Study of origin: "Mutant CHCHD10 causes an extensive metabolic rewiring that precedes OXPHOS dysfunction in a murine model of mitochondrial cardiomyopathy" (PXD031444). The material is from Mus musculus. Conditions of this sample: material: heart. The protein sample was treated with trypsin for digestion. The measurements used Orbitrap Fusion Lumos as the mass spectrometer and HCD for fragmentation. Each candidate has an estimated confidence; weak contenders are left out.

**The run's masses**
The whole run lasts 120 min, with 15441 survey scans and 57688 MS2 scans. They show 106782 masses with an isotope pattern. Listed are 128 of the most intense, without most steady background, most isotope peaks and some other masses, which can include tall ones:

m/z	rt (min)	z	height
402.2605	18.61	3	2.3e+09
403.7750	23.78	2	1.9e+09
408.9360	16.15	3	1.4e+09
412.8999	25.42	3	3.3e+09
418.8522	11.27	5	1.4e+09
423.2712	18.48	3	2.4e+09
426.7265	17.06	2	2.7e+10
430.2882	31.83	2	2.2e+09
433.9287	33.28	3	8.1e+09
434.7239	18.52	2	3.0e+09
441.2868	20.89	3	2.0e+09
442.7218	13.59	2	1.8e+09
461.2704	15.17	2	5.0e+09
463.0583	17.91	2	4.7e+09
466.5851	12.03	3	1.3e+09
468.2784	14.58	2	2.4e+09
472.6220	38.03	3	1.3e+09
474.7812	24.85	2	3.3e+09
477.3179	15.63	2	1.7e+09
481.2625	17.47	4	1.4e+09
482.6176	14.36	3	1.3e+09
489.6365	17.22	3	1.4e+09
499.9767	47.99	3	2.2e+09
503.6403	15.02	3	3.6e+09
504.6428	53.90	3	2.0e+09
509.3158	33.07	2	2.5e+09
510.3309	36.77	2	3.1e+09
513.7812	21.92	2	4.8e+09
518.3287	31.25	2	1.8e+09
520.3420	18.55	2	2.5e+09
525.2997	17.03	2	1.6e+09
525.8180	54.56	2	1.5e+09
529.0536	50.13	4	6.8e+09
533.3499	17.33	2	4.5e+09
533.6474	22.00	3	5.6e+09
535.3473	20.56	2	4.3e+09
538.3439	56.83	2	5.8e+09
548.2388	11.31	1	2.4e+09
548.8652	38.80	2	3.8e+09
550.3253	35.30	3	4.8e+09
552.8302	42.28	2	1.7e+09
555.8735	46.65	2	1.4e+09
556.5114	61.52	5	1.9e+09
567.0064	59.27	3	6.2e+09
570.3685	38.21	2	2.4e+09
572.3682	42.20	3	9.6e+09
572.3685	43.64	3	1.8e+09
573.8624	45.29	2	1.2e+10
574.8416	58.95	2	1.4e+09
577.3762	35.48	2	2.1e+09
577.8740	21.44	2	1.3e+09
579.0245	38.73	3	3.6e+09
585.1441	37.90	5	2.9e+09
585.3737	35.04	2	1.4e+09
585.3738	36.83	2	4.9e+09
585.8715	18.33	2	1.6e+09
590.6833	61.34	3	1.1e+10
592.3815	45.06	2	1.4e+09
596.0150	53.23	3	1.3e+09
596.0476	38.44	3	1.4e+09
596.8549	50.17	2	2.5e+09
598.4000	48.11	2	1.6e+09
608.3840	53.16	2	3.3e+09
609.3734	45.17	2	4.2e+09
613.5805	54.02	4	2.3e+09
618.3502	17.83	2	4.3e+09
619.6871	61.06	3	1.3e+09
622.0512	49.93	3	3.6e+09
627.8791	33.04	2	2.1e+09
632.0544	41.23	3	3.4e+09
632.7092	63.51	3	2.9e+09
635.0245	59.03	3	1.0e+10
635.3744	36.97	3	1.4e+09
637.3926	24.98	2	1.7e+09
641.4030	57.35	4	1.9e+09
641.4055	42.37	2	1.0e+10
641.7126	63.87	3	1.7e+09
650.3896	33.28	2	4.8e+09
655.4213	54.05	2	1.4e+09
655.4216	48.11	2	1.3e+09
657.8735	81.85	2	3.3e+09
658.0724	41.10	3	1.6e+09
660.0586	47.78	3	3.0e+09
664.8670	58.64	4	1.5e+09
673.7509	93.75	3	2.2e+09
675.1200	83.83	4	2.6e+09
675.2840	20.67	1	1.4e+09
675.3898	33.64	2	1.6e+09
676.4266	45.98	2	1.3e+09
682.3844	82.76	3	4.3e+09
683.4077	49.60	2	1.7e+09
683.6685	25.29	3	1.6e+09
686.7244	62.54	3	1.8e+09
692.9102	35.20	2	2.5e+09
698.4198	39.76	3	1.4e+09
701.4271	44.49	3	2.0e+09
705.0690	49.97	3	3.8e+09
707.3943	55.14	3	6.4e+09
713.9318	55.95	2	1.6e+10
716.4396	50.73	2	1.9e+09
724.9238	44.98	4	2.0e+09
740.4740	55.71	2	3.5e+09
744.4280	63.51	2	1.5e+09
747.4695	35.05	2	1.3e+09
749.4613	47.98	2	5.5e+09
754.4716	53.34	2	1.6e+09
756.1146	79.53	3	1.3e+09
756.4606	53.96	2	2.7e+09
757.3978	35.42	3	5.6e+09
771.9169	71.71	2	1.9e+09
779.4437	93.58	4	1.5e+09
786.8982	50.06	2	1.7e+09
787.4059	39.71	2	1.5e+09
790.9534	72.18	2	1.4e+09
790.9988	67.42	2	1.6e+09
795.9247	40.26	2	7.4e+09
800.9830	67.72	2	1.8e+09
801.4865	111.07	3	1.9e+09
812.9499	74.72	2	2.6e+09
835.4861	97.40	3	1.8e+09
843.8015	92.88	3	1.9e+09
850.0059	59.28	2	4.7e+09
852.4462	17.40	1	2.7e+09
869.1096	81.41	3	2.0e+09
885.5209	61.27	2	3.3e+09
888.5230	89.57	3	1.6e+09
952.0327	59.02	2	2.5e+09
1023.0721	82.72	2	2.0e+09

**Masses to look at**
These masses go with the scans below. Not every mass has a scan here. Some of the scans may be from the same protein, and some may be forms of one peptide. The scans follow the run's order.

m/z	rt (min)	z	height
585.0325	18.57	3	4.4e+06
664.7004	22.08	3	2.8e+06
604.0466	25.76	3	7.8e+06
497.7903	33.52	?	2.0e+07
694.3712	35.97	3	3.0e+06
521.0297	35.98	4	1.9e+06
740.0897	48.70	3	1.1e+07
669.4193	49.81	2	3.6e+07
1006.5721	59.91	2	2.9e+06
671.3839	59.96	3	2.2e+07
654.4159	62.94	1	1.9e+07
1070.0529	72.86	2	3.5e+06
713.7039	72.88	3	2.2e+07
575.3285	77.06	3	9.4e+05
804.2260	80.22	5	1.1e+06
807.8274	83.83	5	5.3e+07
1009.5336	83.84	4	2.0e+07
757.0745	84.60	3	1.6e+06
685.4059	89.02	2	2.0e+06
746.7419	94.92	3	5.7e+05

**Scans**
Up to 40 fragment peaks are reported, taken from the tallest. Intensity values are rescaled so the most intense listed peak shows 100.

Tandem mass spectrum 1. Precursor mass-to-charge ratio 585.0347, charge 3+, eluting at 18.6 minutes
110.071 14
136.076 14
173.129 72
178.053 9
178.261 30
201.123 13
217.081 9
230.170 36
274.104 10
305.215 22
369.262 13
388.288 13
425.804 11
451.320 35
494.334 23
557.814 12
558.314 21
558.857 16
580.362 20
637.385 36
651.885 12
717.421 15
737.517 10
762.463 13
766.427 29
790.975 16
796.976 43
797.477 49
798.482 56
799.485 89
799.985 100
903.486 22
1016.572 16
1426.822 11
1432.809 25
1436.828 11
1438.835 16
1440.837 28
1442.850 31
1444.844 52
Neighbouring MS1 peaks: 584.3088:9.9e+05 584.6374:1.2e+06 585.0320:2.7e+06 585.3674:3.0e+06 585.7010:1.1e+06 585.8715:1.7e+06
Plausible peptides:
- [+304.2071]-K[+304.2071]LHEGEK[+304.2071] - 99%
Protein: Transmembrane protein 70, mitochondrial (Tmem70, Q921N7)
Assigned peaks:
| m/z | ion |
|---|---|
| 110.071 | imm H |
| 305.215 | whole tag |
| 369.262 | b1^2 |
| 425.804 | b2^2 |
| 451.320 | y1 |
| 494.334 | b3^2 |
| 558.857 | b4^2 |
| 580.362 | y2 |
| 637.385 | y3 |
| 651.885 | b6^2 |
| 737.517 | b1 |
| 766.427 | y4 |
| 903.486 | y5 |
| 1016.572 | y6 |

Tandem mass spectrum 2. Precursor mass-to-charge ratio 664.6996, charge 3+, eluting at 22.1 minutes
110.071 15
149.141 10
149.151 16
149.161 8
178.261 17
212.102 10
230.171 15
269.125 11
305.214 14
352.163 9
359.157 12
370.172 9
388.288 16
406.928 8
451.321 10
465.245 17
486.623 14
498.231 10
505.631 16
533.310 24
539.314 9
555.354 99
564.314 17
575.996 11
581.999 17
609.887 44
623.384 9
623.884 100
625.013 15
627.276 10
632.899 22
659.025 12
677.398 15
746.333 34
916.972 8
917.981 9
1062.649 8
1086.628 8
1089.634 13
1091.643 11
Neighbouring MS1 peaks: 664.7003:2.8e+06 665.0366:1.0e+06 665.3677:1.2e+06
Plausible peptides:
- [+304.2071]-C[+57.0215]VIK[+304.2071]HPNGTQET - 80%
Protein: Aconitate hydratase, mitochondrial (Aco2, Q99KI0), if the peptide is right
Assigned peaks:
| m/z | ion |
|---|---|
| 110.071 | imm H |
| 212.102 | internal-PN |
| 269.125 | internal-PNG |
| 305.214 | whole tag |
| 359.157 | y3-H2O |
| 370.172 | internal-PNGT |
| 465.245 | b1 |
| 498.231 | internal-PNGTQ |
| 555.354 | b4^2 |
| 564.314 | b2 |
| 623.884 | b5^2 |
| 627.276 | internal-PNGTQE |
| 659.025 | prec-NH3^3 |
| 677.398 | b3 |
| 746.333 | y7 |

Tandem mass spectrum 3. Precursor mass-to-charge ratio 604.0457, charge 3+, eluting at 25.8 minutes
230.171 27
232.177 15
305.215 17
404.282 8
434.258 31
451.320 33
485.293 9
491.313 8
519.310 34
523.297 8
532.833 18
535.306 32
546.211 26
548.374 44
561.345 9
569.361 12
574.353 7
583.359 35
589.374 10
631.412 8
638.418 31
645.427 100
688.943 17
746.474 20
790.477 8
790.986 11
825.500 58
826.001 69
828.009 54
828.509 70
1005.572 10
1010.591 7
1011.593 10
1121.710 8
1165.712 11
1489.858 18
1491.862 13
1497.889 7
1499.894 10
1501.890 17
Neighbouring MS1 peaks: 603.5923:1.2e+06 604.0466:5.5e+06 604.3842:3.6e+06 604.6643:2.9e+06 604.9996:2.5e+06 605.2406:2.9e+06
Plausible peptides:
- [+304.2071]-ETPK[+304.2071]TPPK[+304.2071] - 99%
Protein: Triadin (Trdn, E9Q9K5)
Assigned peaks:
| m/z | ion |
|---|---|
| 305.215 | whole tag |
| 434.258 | b1 |
| 451.320 | y1 |
| 532.833 | b4^2 |
| 535.306 | b2 |
| 548.374 | y2 |
| 574.353 | b5-H2O^2 |
| 583.359 | b5^2 |
| 631.412 | internal-TPK[+304.2071] |
| 638.418 | y6^2 |
| 645.427 | y3 |
| 688.943 | y7^2 |
| 746.474 | y4 |
| 1165.712 | b5 |

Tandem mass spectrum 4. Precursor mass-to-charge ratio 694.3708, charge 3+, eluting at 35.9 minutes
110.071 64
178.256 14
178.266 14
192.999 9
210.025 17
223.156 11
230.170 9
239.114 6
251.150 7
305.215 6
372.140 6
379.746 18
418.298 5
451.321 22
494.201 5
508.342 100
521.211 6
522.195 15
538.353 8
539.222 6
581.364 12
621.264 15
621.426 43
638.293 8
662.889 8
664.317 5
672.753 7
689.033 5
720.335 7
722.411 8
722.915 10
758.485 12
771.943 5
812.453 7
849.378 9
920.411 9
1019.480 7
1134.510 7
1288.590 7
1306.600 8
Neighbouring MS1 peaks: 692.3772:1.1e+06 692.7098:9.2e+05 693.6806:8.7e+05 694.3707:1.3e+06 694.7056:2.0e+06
Plausible peptides:
- QDGTHVVEAVDATHIGK[+304.2071] - 90%
Protein: Coagulation factor XIII A chain (F13a1, Q8BH61)
Assigned peaks:
| m/z | ion |
|---|---|
| 110.071 | imm H |
| 223.156 | internal-HI-CO |
| 239.114 | internal-TH |
| 251.150 | internal-HI |
| 305.215 | whole tag |
| 379.746 | y4^2 |
| 451.321 | y1 |
| 508.342 | y2 |
| 521.211 | b5-H2O |
| 522.195 | b5-NH3 |
| 539.222 | b5 |
| 621.264 | b6-NH3 |
| 621.426 | y3 |
| 638.293 | b6 |
| 720.335 | b7-NH3 |
| 722.411 | y11^2 |
| 722.915 | y11^2+i |
| 758.485 | y4 |
| 771.943 | y12^2 |
| 849.378 | b8-NH3 |
| 920.411 | b9-NH3 |
| 1019.480 | b10-NH3 |
| 1134.510 | b11-NH3 |
| 1306.600 | b13-NH3 |

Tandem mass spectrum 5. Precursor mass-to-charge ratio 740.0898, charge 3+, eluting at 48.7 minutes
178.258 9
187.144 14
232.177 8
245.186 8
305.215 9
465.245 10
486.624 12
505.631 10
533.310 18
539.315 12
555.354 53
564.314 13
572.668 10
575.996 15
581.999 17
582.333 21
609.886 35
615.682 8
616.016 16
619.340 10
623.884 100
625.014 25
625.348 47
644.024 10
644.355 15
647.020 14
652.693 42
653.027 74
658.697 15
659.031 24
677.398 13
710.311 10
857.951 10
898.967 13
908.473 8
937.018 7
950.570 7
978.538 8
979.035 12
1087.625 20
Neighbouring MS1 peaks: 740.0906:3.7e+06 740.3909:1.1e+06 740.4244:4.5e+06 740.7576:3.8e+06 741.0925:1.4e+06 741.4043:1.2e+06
Plausible peptides:
- [+304.2071]-C[+57.0215]VIK[+304.2071]HPNGTQETIL - 99%
Protein: Aconitate hydratase, mitochondrial (Aco2, Q99KI0)
Assigned peaks:
| m/z | ion |
|---|---|
| 245.186 | y2 |
| 305.215 | whole tag |
| 465.245 | b1 |
| 555.354 | b4^2 |
| 564.314 | b2 |
| 623.884 | b5^2 |
| 677.398 | b3 |
| 937.018 | b11^2 |
| 978.538 | b12-H2O^2 |
| 979.035 | b12-NH3^2 |

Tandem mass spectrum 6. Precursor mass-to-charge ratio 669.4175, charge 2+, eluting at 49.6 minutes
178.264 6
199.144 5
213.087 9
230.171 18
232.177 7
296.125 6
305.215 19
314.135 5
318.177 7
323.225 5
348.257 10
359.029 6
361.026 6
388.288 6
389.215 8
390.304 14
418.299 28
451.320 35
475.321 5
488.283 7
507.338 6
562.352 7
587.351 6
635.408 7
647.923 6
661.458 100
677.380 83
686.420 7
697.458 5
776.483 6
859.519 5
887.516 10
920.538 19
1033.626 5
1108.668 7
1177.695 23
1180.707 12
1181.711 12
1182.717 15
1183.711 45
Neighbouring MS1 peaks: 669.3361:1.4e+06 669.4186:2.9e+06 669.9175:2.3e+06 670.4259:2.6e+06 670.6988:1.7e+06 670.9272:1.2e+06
Plausible peptides:
- [+304.2071]-IGSDPLK[+304.2071] - 99%
Protein: Triadin (Trdn, E9Q9K5)
Assigned peaks:
| m/z | ion |
|---|---|
| 213.087 | internal-DP |
| 305.215 | whole tag |
| 390.304 | a1 |
| 418.299 | b1 |
| 451.320 | y1 |
| 475.321 | b2 |
| 562.352 | b3 |
| 661.458 | y3 |
| 677.380 | b4 |
| 776.483 | y4 |
| 859.519 | a6 |
| 887.516 | b6 |
| 920.538 | y6 |

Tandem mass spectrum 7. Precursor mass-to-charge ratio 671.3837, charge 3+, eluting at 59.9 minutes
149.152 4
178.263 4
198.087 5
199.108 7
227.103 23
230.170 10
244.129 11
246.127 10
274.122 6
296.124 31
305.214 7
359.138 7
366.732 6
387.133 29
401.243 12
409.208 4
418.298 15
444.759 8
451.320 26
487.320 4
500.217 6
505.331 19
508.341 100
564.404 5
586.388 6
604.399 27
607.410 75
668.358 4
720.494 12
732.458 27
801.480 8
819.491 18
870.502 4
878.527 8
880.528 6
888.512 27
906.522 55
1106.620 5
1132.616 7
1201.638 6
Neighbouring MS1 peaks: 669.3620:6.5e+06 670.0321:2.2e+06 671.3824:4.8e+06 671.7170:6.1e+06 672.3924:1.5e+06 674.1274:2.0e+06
Plausible peptides:
- [+304.2071]-LSVQSSPEC[+57.0215]IVGK[+304.2071] - 99%
Protein: Coagulation factor XIII A chain (F13a1, Q8BH61)
Assigned peaks:
| m/z | ion |
|---|---|
| 199.108 | internal-PE-CO |
| 227.103 | internal-PE |
| 246.127 | internal-C[+57.0215]I-CO |
| 274.122 | internal-C[+57.0215]I |
| 305.214 | whole tag |
| 387.133 | internal-PEC[+57.0215] |
| 418.298 | b1 |
| 451.320 | y1 |
| 487.320 | b2-H2O |
| 500.217 | internal-PEC[+57.0215]I |
| 505.331 | b2 |
| 508.341 | y2 |
| 586.388 | b3-H2O |
| 604.399 | b3 |
| 607.410 | y3 |
| 720.494 | y4 |
| 732.458 | b4 |
| 801.480 | b5-H2O |
| 819.491 | b5 |
| 878.527 | a6 |
| 880.528 | y5 |
| 888.512 | b6-H2O |
| 906.522 | b6 |
| 1106.620 | y7 |
| 1132.616 | b8 |

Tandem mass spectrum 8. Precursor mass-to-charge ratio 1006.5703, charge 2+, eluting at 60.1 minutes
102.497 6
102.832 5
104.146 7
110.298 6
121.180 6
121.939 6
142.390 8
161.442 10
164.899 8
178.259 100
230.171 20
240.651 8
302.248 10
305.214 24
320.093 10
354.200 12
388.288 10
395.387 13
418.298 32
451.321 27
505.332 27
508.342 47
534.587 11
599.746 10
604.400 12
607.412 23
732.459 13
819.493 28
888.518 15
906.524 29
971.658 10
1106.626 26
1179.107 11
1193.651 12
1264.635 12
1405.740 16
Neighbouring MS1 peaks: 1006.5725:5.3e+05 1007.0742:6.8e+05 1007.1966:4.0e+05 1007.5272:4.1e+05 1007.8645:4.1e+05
The same neutral mass as scan 7, in a different charge state and at about the same time. Recurring here: scan 7's b3, b4, b5, b6, y1, y2, y3 and y7.
Plausible peptides:
- [+304.2071]-LSVQSSPEC[+57.0215]IVGK[+304.2071] - 99%
Protein: Coagulation factor XIII A chain (F13a1, Q8BH61)
Assigned peaks:
| m/z | ion |
|---|---|
| 305.214 | whole tag |
| 418.298 | b1 |
| 451.321 | y1 |
| 505.332 | b2 |
| 508.342 | y2 |
| 604.400 | b3 |
| 607.412 | y3 |
| 732.459 | b4 |
| 819.493 | b5 |
| 888.518 | b6-H2O |
| 906.524 | b6 |
| 1106.626 | y7 |
| 1193.651 | y8 |
| 1405.740 | b10 |

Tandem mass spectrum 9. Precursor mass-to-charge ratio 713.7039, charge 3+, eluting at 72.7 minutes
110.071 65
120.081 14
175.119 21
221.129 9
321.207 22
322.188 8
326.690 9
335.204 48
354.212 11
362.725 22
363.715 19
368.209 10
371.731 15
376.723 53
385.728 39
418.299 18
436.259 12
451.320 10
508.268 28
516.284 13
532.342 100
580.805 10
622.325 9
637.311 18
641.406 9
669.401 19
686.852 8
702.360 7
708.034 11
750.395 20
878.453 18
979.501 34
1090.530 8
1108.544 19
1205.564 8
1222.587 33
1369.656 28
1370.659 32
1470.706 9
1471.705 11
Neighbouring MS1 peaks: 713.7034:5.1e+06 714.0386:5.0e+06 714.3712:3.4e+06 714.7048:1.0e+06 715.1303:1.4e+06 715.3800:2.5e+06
Plausible peptides:
- [+304.2071]-LNHTFNETQIEWFR - 99%
Protein: Aconitate hydratase, mitochondrial (Aco2, Q99KI0)
Assigned peaks:
| m/z | ion |
|---|---|
| 110.071 | imm H |
| 120.081 | imm F |
| 175.119 | y1 |
| 322.188 | y2 |
| 326.690 | b3-NH3^2 |
| 335.204 | b3^2 |
| 376.723 | b4-H2O^2 |
| 385.728 | b4^2 |
| 418.299 | b1 |
| 508.268 | y3 |
| 516.284 | b6^2 |
| 532.342 | b2 |
| 580.805 | b7^2 |
| 622.325 | b8-H2O^2 |
| 637.311 | y4 |
| 641.406 | a3 |
| 669.401 | b3 |
| 686.852 | b9-NH3^2 |
| 708.034 | prec-NH3^3 |
| 750.395 | y5 |
| 878.453 | y6 |
| 979.501 | y7 |
| 1090.530 | y8-H2O |
| 1108.544 | y8 |
| 1205.564 | y9-NH3 |
| 1222.587 | y9 |
| 1369.656 | y10 |
| 1370.659 | y10+i |
| 1470.706 | y11 |
| 1471.705 | y11+i |

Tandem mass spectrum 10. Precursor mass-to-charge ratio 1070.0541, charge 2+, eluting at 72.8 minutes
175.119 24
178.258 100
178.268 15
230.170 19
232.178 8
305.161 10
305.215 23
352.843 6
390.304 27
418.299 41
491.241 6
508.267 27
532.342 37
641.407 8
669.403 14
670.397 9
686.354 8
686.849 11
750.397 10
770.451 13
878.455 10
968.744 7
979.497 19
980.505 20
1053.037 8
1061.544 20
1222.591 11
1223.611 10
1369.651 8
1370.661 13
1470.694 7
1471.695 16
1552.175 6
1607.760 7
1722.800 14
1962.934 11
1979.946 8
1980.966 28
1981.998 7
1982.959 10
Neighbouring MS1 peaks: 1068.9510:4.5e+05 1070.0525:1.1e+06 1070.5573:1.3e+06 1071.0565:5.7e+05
Same neutral mass as scan 9, at another charge and at about the same time. The peaks in common include scan 9's y1, y3, y5, y6, y7, y9, y10 and y11.
Plausible peptides:
- [+304.2071]-LNHTFNETQIEWFR - 99%
Protein: Aconitate hydratase, mitochondrial (Aco2, Q99KI0)
Assigned peaks:
| m/z | ion |
|---|---|
| 175.119 | y1 |
| 305.161 | y2-NH3 |
| 305.215 | whole tag |
| 390.304 | a1 |
| 418.299 | b1 |
| 491.241 | y3-NH3 |
| 508.267 | y3 |
| 532.342 | b2 |
| 641.407 | a3 |
| 669.403 | b3 |
| 686.354 | b9-H2O^2 |
| 686.849 | b9-NH3^2 |
| 750.397 | y5 |
| 770.451 | b4 |
| 878.455 | y6 |
| 979.497 | y7 |
| 980.505 | y7+i |
| 1061.544 | prec-NH3^2 |
| 1222.591 | y9 |
| 1369.651 | y10 |
| 1370.661 | y10+i |
| 1470.694 | y11 |
| 1607.760 | y12 |

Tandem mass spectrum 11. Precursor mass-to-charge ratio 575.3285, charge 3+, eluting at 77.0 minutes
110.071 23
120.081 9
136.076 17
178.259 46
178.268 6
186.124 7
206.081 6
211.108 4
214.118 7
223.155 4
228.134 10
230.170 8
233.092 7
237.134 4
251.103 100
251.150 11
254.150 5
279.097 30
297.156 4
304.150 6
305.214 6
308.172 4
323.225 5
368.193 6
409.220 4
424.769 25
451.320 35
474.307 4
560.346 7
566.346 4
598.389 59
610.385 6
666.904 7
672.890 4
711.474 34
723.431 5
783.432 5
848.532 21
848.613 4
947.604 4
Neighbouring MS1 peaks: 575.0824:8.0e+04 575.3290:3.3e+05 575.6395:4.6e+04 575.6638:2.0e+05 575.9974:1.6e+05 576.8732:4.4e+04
Plausible peptides:
- DYLNVTAVHLFK[+304.2071] - 99%
Protein: Coagulation factor XIII A chain (F13a1, Q8BH61)
Assigned peaks:
| m/z | ion |
|---|---|
| 110.071 | imm H |
| 120.081 | imm F |
| 136.076 | imm Y |
| 186.124 | internal-NV-CO |
| 214.118 | internal-NV |
| 223.155 | internal-HL-CO |
| 228.134 | internal-LN |
| 237.134 | internal-VH |
| 251.103 | a2 |
| 251.150 | internal-HL |
| 279.097 | b2 |
| 305.214 | whole tag |
| 308.172 | internal-AVH |
| 409.220 | internal-TAVH |
| 424.769 | y4^2 |
| 451.320 | y1 |
| 474.307 | y5^2 |
| 560.346 | y7^2 |
| 598.389 | y2 |
| 666.904 | y9^2 |
| 711.474 | y3 |
| 848.532 | y4 |
| 947.604 | y5 |

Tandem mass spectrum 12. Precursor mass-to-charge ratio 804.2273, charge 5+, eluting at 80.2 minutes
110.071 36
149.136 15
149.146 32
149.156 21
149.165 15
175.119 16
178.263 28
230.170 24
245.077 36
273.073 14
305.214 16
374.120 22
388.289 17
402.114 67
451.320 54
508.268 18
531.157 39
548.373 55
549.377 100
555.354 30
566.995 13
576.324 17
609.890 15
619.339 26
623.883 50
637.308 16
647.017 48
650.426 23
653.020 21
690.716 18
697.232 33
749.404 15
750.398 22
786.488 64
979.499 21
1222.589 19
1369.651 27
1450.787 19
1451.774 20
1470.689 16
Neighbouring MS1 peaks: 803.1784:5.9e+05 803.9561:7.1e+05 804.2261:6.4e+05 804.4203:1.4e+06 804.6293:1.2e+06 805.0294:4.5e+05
Plausible peptides:
- [+304.2071]-C[+57.0215]VIK[+304.2071]HPNGTQETILLN[-17.0265]HTFNETQIEWFR - 25%
- [+304.2071]-C[+57.0215]VIK[+304.2071]HPN[-17.0265]GTQETILLNHTFNETQIEWFR - 25%
- [+304.2071]-C[+57.0215]VIK[+304.2071]HPNGTQ[-17.0265]ETILLNHTFNETQIEWFR - 15%
The fragments leave the site open.
Protein: Aconitate hydratase, mitochondrial (Aco2, Q99KI0), if the peptide is right
Assigned peaks, taking the likeliest candidate:
| m/z | ion |
|---|---|
| 110.071 | imm H |
| 175.119 | y1 |
| 305.214 | whole tag |
| 508.268 | y3 |
| 555.354 | b4^2 |
| 623.883 | b5^2 |
| 637.308 | y4 |
| 750.398 | y5 |
| 979.499 | y7 |
| 1222.589 | y9 |
| 1369.651 | y10 |
| 1470.689 | y11 |

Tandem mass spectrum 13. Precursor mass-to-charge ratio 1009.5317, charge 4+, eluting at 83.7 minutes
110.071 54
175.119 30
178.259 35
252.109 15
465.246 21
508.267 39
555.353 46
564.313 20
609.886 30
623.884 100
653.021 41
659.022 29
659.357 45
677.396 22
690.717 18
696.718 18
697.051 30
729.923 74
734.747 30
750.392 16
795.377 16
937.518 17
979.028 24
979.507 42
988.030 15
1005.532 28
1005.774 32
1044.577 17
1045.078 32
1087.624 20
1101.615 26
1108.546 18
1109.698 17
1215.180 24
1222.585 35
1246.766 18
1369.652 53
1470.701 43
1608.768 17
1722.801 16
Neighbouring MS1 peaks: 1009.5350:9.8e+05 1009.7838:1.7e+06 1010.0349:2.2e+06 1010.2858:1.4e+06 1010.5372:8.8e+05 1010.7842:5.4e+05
Compared with scan 5, this peptide measures about 1816.85 Da heavier. Recurring here: scan 5's b1, b2, b3, b4^2 and b5^2.
Plausible peptides:
- [+304.2071]-C[+57.0215]VIK[+304.2071]HPN[+0.9840]GTQETILLNHTFNETQIEWFR - 99%
Protein: Aconitate hydratase, mitochondrial (Aco2, Q99KI0)
Assigned peaks:
| m/z | ion |
|---|---|
| 110.071 | imm H |
| 175.119 | y1 |
| 252.109 | internal-NH |
| 465.246 | b1 |
| 508.267 | y3 |
| 555.353 | b4^2 |
| 564.313 | b2 |
| 623.884 | b5^2 |
| 659.022 | b12^3 |
| 659.357 | b12^3+i |
| 677.396 | b3 |
| 696.718 | b13^3 |
| 697.051 | b13^3+i |
| 729.923 | b7^2 |
| 750.392 | y5 |
| 795.377 | y12-H2O^2 |
| 937.518 | b11^2 |
| 979.028 | b12-H2O^2 |
| 979.507 | y7 |
| 988.030 | b12^2 |
| 1044.577 | b13^2 |
| 1045.078 | b13^2+i |
| 1108.546 | y8 |
| 1109.698 | b4 |
| 1222.585 | y9 |
| 1246.766 | b5 |
| 1369.652 | y10 |
| 1470.701 | y11 |

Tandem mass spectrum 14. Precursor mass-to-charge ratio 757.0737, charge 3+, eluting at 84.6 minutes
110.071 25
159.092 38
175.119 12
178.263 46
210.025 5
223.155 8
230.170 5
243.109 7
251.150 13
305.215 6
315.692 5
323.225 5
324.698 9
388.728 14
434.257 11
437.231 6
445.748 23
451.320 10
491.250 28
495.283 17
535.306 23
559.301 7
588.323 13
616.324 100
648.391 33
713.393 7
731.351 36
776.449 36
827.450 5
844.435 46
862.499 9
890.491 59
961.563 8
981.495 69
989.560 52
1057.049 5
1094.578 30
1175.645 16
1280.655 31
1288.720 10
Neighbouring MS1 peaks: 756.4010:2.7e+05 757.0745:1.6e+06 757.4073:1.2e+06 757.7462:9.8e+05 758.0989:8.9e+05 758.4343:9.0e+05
Plausible peptides:
- [+304.2071]-ETLQNVWIHLDGPGVMR - 99%
Protein: Coagulation factor XIII A chain (F13a1, Q8BH61)
Assigned peaks:
| m/z | ion |
|---|---|
| 110.071 | imm H |
| 159.092 | imm W |
| 175.119 | y1 |
| 223.155 | internal-IH-CO |
| 243.109 | internal-QN |
| 251.150 | internal-IH |
| 305.215 | whole tag |
| 434.257 | b1 |
| 437.231 | internal-WIH |
| 491.250 | y9^2 |
| 535.306 | b2 |
| 559.301 | y5 |
| 616.324 | y6 |
| 648.391 | b3 |
| 713.393 | b9^2 |
| 731.351 | y7 |
| 776.449 | b4 |
| 827.450 | b11^2 |
| 844.435 | y8 |
| 862.499 | a5 |
| 890.491 | b5 |
| 961.563 | a6 |
| 981.495 | y9 |
| 989.560 | b6 |
| 1094.578 | y10 |
| 1175.645 | b7 |
| 1280.655 | y11 |
| 1288.720 | b8 |

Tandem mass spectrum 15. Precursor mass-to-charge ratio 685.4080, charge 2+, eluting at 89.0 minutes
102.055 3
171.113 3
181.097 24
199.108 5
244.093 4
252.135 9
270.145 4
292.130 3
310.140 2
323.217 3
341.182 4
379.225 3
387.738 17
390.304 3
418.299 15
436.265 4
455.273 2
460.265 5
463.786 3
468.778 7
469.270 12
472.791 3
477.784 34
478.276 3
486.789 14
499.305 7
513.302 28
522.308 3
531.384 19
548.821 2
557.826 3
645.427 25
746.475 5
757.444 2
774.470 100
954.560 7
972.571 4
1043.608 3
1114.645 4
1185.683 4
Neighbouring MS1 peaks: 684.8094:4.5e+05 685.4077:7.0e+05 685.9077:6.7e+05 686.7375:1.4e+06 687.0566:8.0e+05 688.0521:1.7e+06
Plausible peptides:
- [+304.2071]-GALLDPGPLGR - 45%
- [+304.2071]-LISQYVWR with an M+1 precursor - 15%
More than one peptide fits the precursor and some of the fragments.
Protein: Iroquois-class homeodomain protein IRX-4 (Irx4, Q9QY61), if the peptide is right
Assigned peaks, taking the likeliest candidate:
| m/z | ion |
|---|---|
| 252.135 | internal-PGP |
| 460.265 | y9-H2O^2 |
| 469.270 | y9^2 |
| 499.305 | y5 |
| 746.475 | a5 |
| 774.470 | b5 |

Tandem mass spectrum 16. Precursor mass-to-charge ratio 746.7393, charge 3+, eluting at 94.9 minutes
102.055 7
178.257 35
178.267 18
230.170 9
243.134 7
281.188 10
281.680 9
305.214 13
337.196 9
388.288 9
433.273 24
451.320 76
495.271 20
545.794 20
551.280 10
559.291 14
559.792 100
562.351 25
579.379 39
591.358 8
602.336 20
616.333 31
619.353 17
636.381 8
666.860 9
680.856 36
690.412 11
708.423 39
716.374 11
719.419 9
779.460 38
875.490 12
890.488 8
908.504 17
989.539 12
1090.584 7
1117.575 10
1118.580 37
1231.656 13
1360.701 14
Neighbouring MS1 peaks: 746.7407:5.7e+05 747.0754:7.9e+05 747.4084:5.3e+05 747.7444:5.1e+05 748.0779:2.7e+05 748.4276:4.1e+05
Plausible peptides: none found

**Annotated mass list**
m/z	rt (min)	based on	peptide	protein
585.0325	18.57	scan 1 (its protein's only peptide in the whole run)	[+304.2071]-K[+304.2071]LHEGEK[+304.2071]	Tmem70 (rests on one peptide)
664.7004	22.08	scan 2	[+304.2071]-C[+57.0215]VIK[+304.2071]HPNGTQET (uncertain)	Aco2, if the peptide is right
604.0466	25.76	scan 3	[+304.2071]-ETPK[+304.2071]TPPK[+304.2071]	Trdn
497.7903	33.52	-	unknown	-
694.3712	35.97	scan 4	QDGTHVVEAVDATHIGK[+304.2071]	F13a1
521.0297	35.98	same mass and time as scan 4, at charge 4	QDGTHVVEAVDATHIGK[+304.2071]	F13a1
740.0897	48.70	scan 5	[+304.2071]-C[+57.0215]VIK[+304.2071]HPNGTQETIL	Aco2
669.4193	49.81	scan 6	[+304.2071]-IGSDPLK[+304.2071]	Trdn
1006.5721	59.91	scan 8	[+304.2071]-LSVQSSPEC[+57.0215]IVGK[+304.2071]	F13a1
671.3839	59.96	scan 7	[+304.2071]-LSVQSSPEC[+57.0215]IVGK[+304.2071]	F13a1
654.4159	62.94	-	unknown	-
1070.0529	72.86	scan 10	[+304.2071]-LNHTFNETQIEWFR	Aco2
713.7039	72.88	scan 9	[+304.2071]-LNHTFNETQIEWFR	Aco2
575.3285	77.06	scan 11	DYLNVTAVHLFK[+304.2071]	F13a1
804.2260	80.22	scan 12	[+304.2071]-C[+57.0215]VIK[+304.2071]HPNGTQETILLN[-17.0265]HTFNETQIEWFR (only a guess)	Aco2, if the peptide is right
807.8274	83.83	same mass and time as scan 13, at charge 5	[+304.2071]-C[+57.0215]VIK[+304.2071]HPN[+0.9840]GTQETILLNHTFNETQIEWFR	Aco2
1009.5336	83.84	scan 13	[+304.2071]-C[+57.0215]VIK[+304.2071]HPN[+0.9840]GTQETILLNHTFNETQIEWFR	Aco2
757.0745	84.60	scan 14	[+304.2071]-ETLQNVWIHLDGPGVMR	F13a1
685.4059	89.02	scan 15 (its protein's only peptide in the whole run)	[+304.2071]-GALLDPGPLGR (only a guess)	Irx4, if the peptide is right (rests on one peptide)
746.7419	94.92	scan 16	unknown	-

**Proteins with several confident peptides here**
- Scans 3 and 6: 2 peptides of Triadin (Trdn, E9Q9K5). These scans cover residues 84-90 and 239-246 of its 693 residues.
- Scans 4, 7, 8, 11 and 14: 4 peptides of Coagulation factor XIII A chain (F13a1, Q8BH61). These scans cover residues 44-55, 145-157, 447-463 and 659-675 of its 732 residues.
- Scans 5, 9, 10 and 13: 3 peptides of Aconitate hydratase, mitochondrial (Aco2, Q99KI0). These scans cover residues 740-767 of its 780 residues. Scans 2 and 12 may belong here too.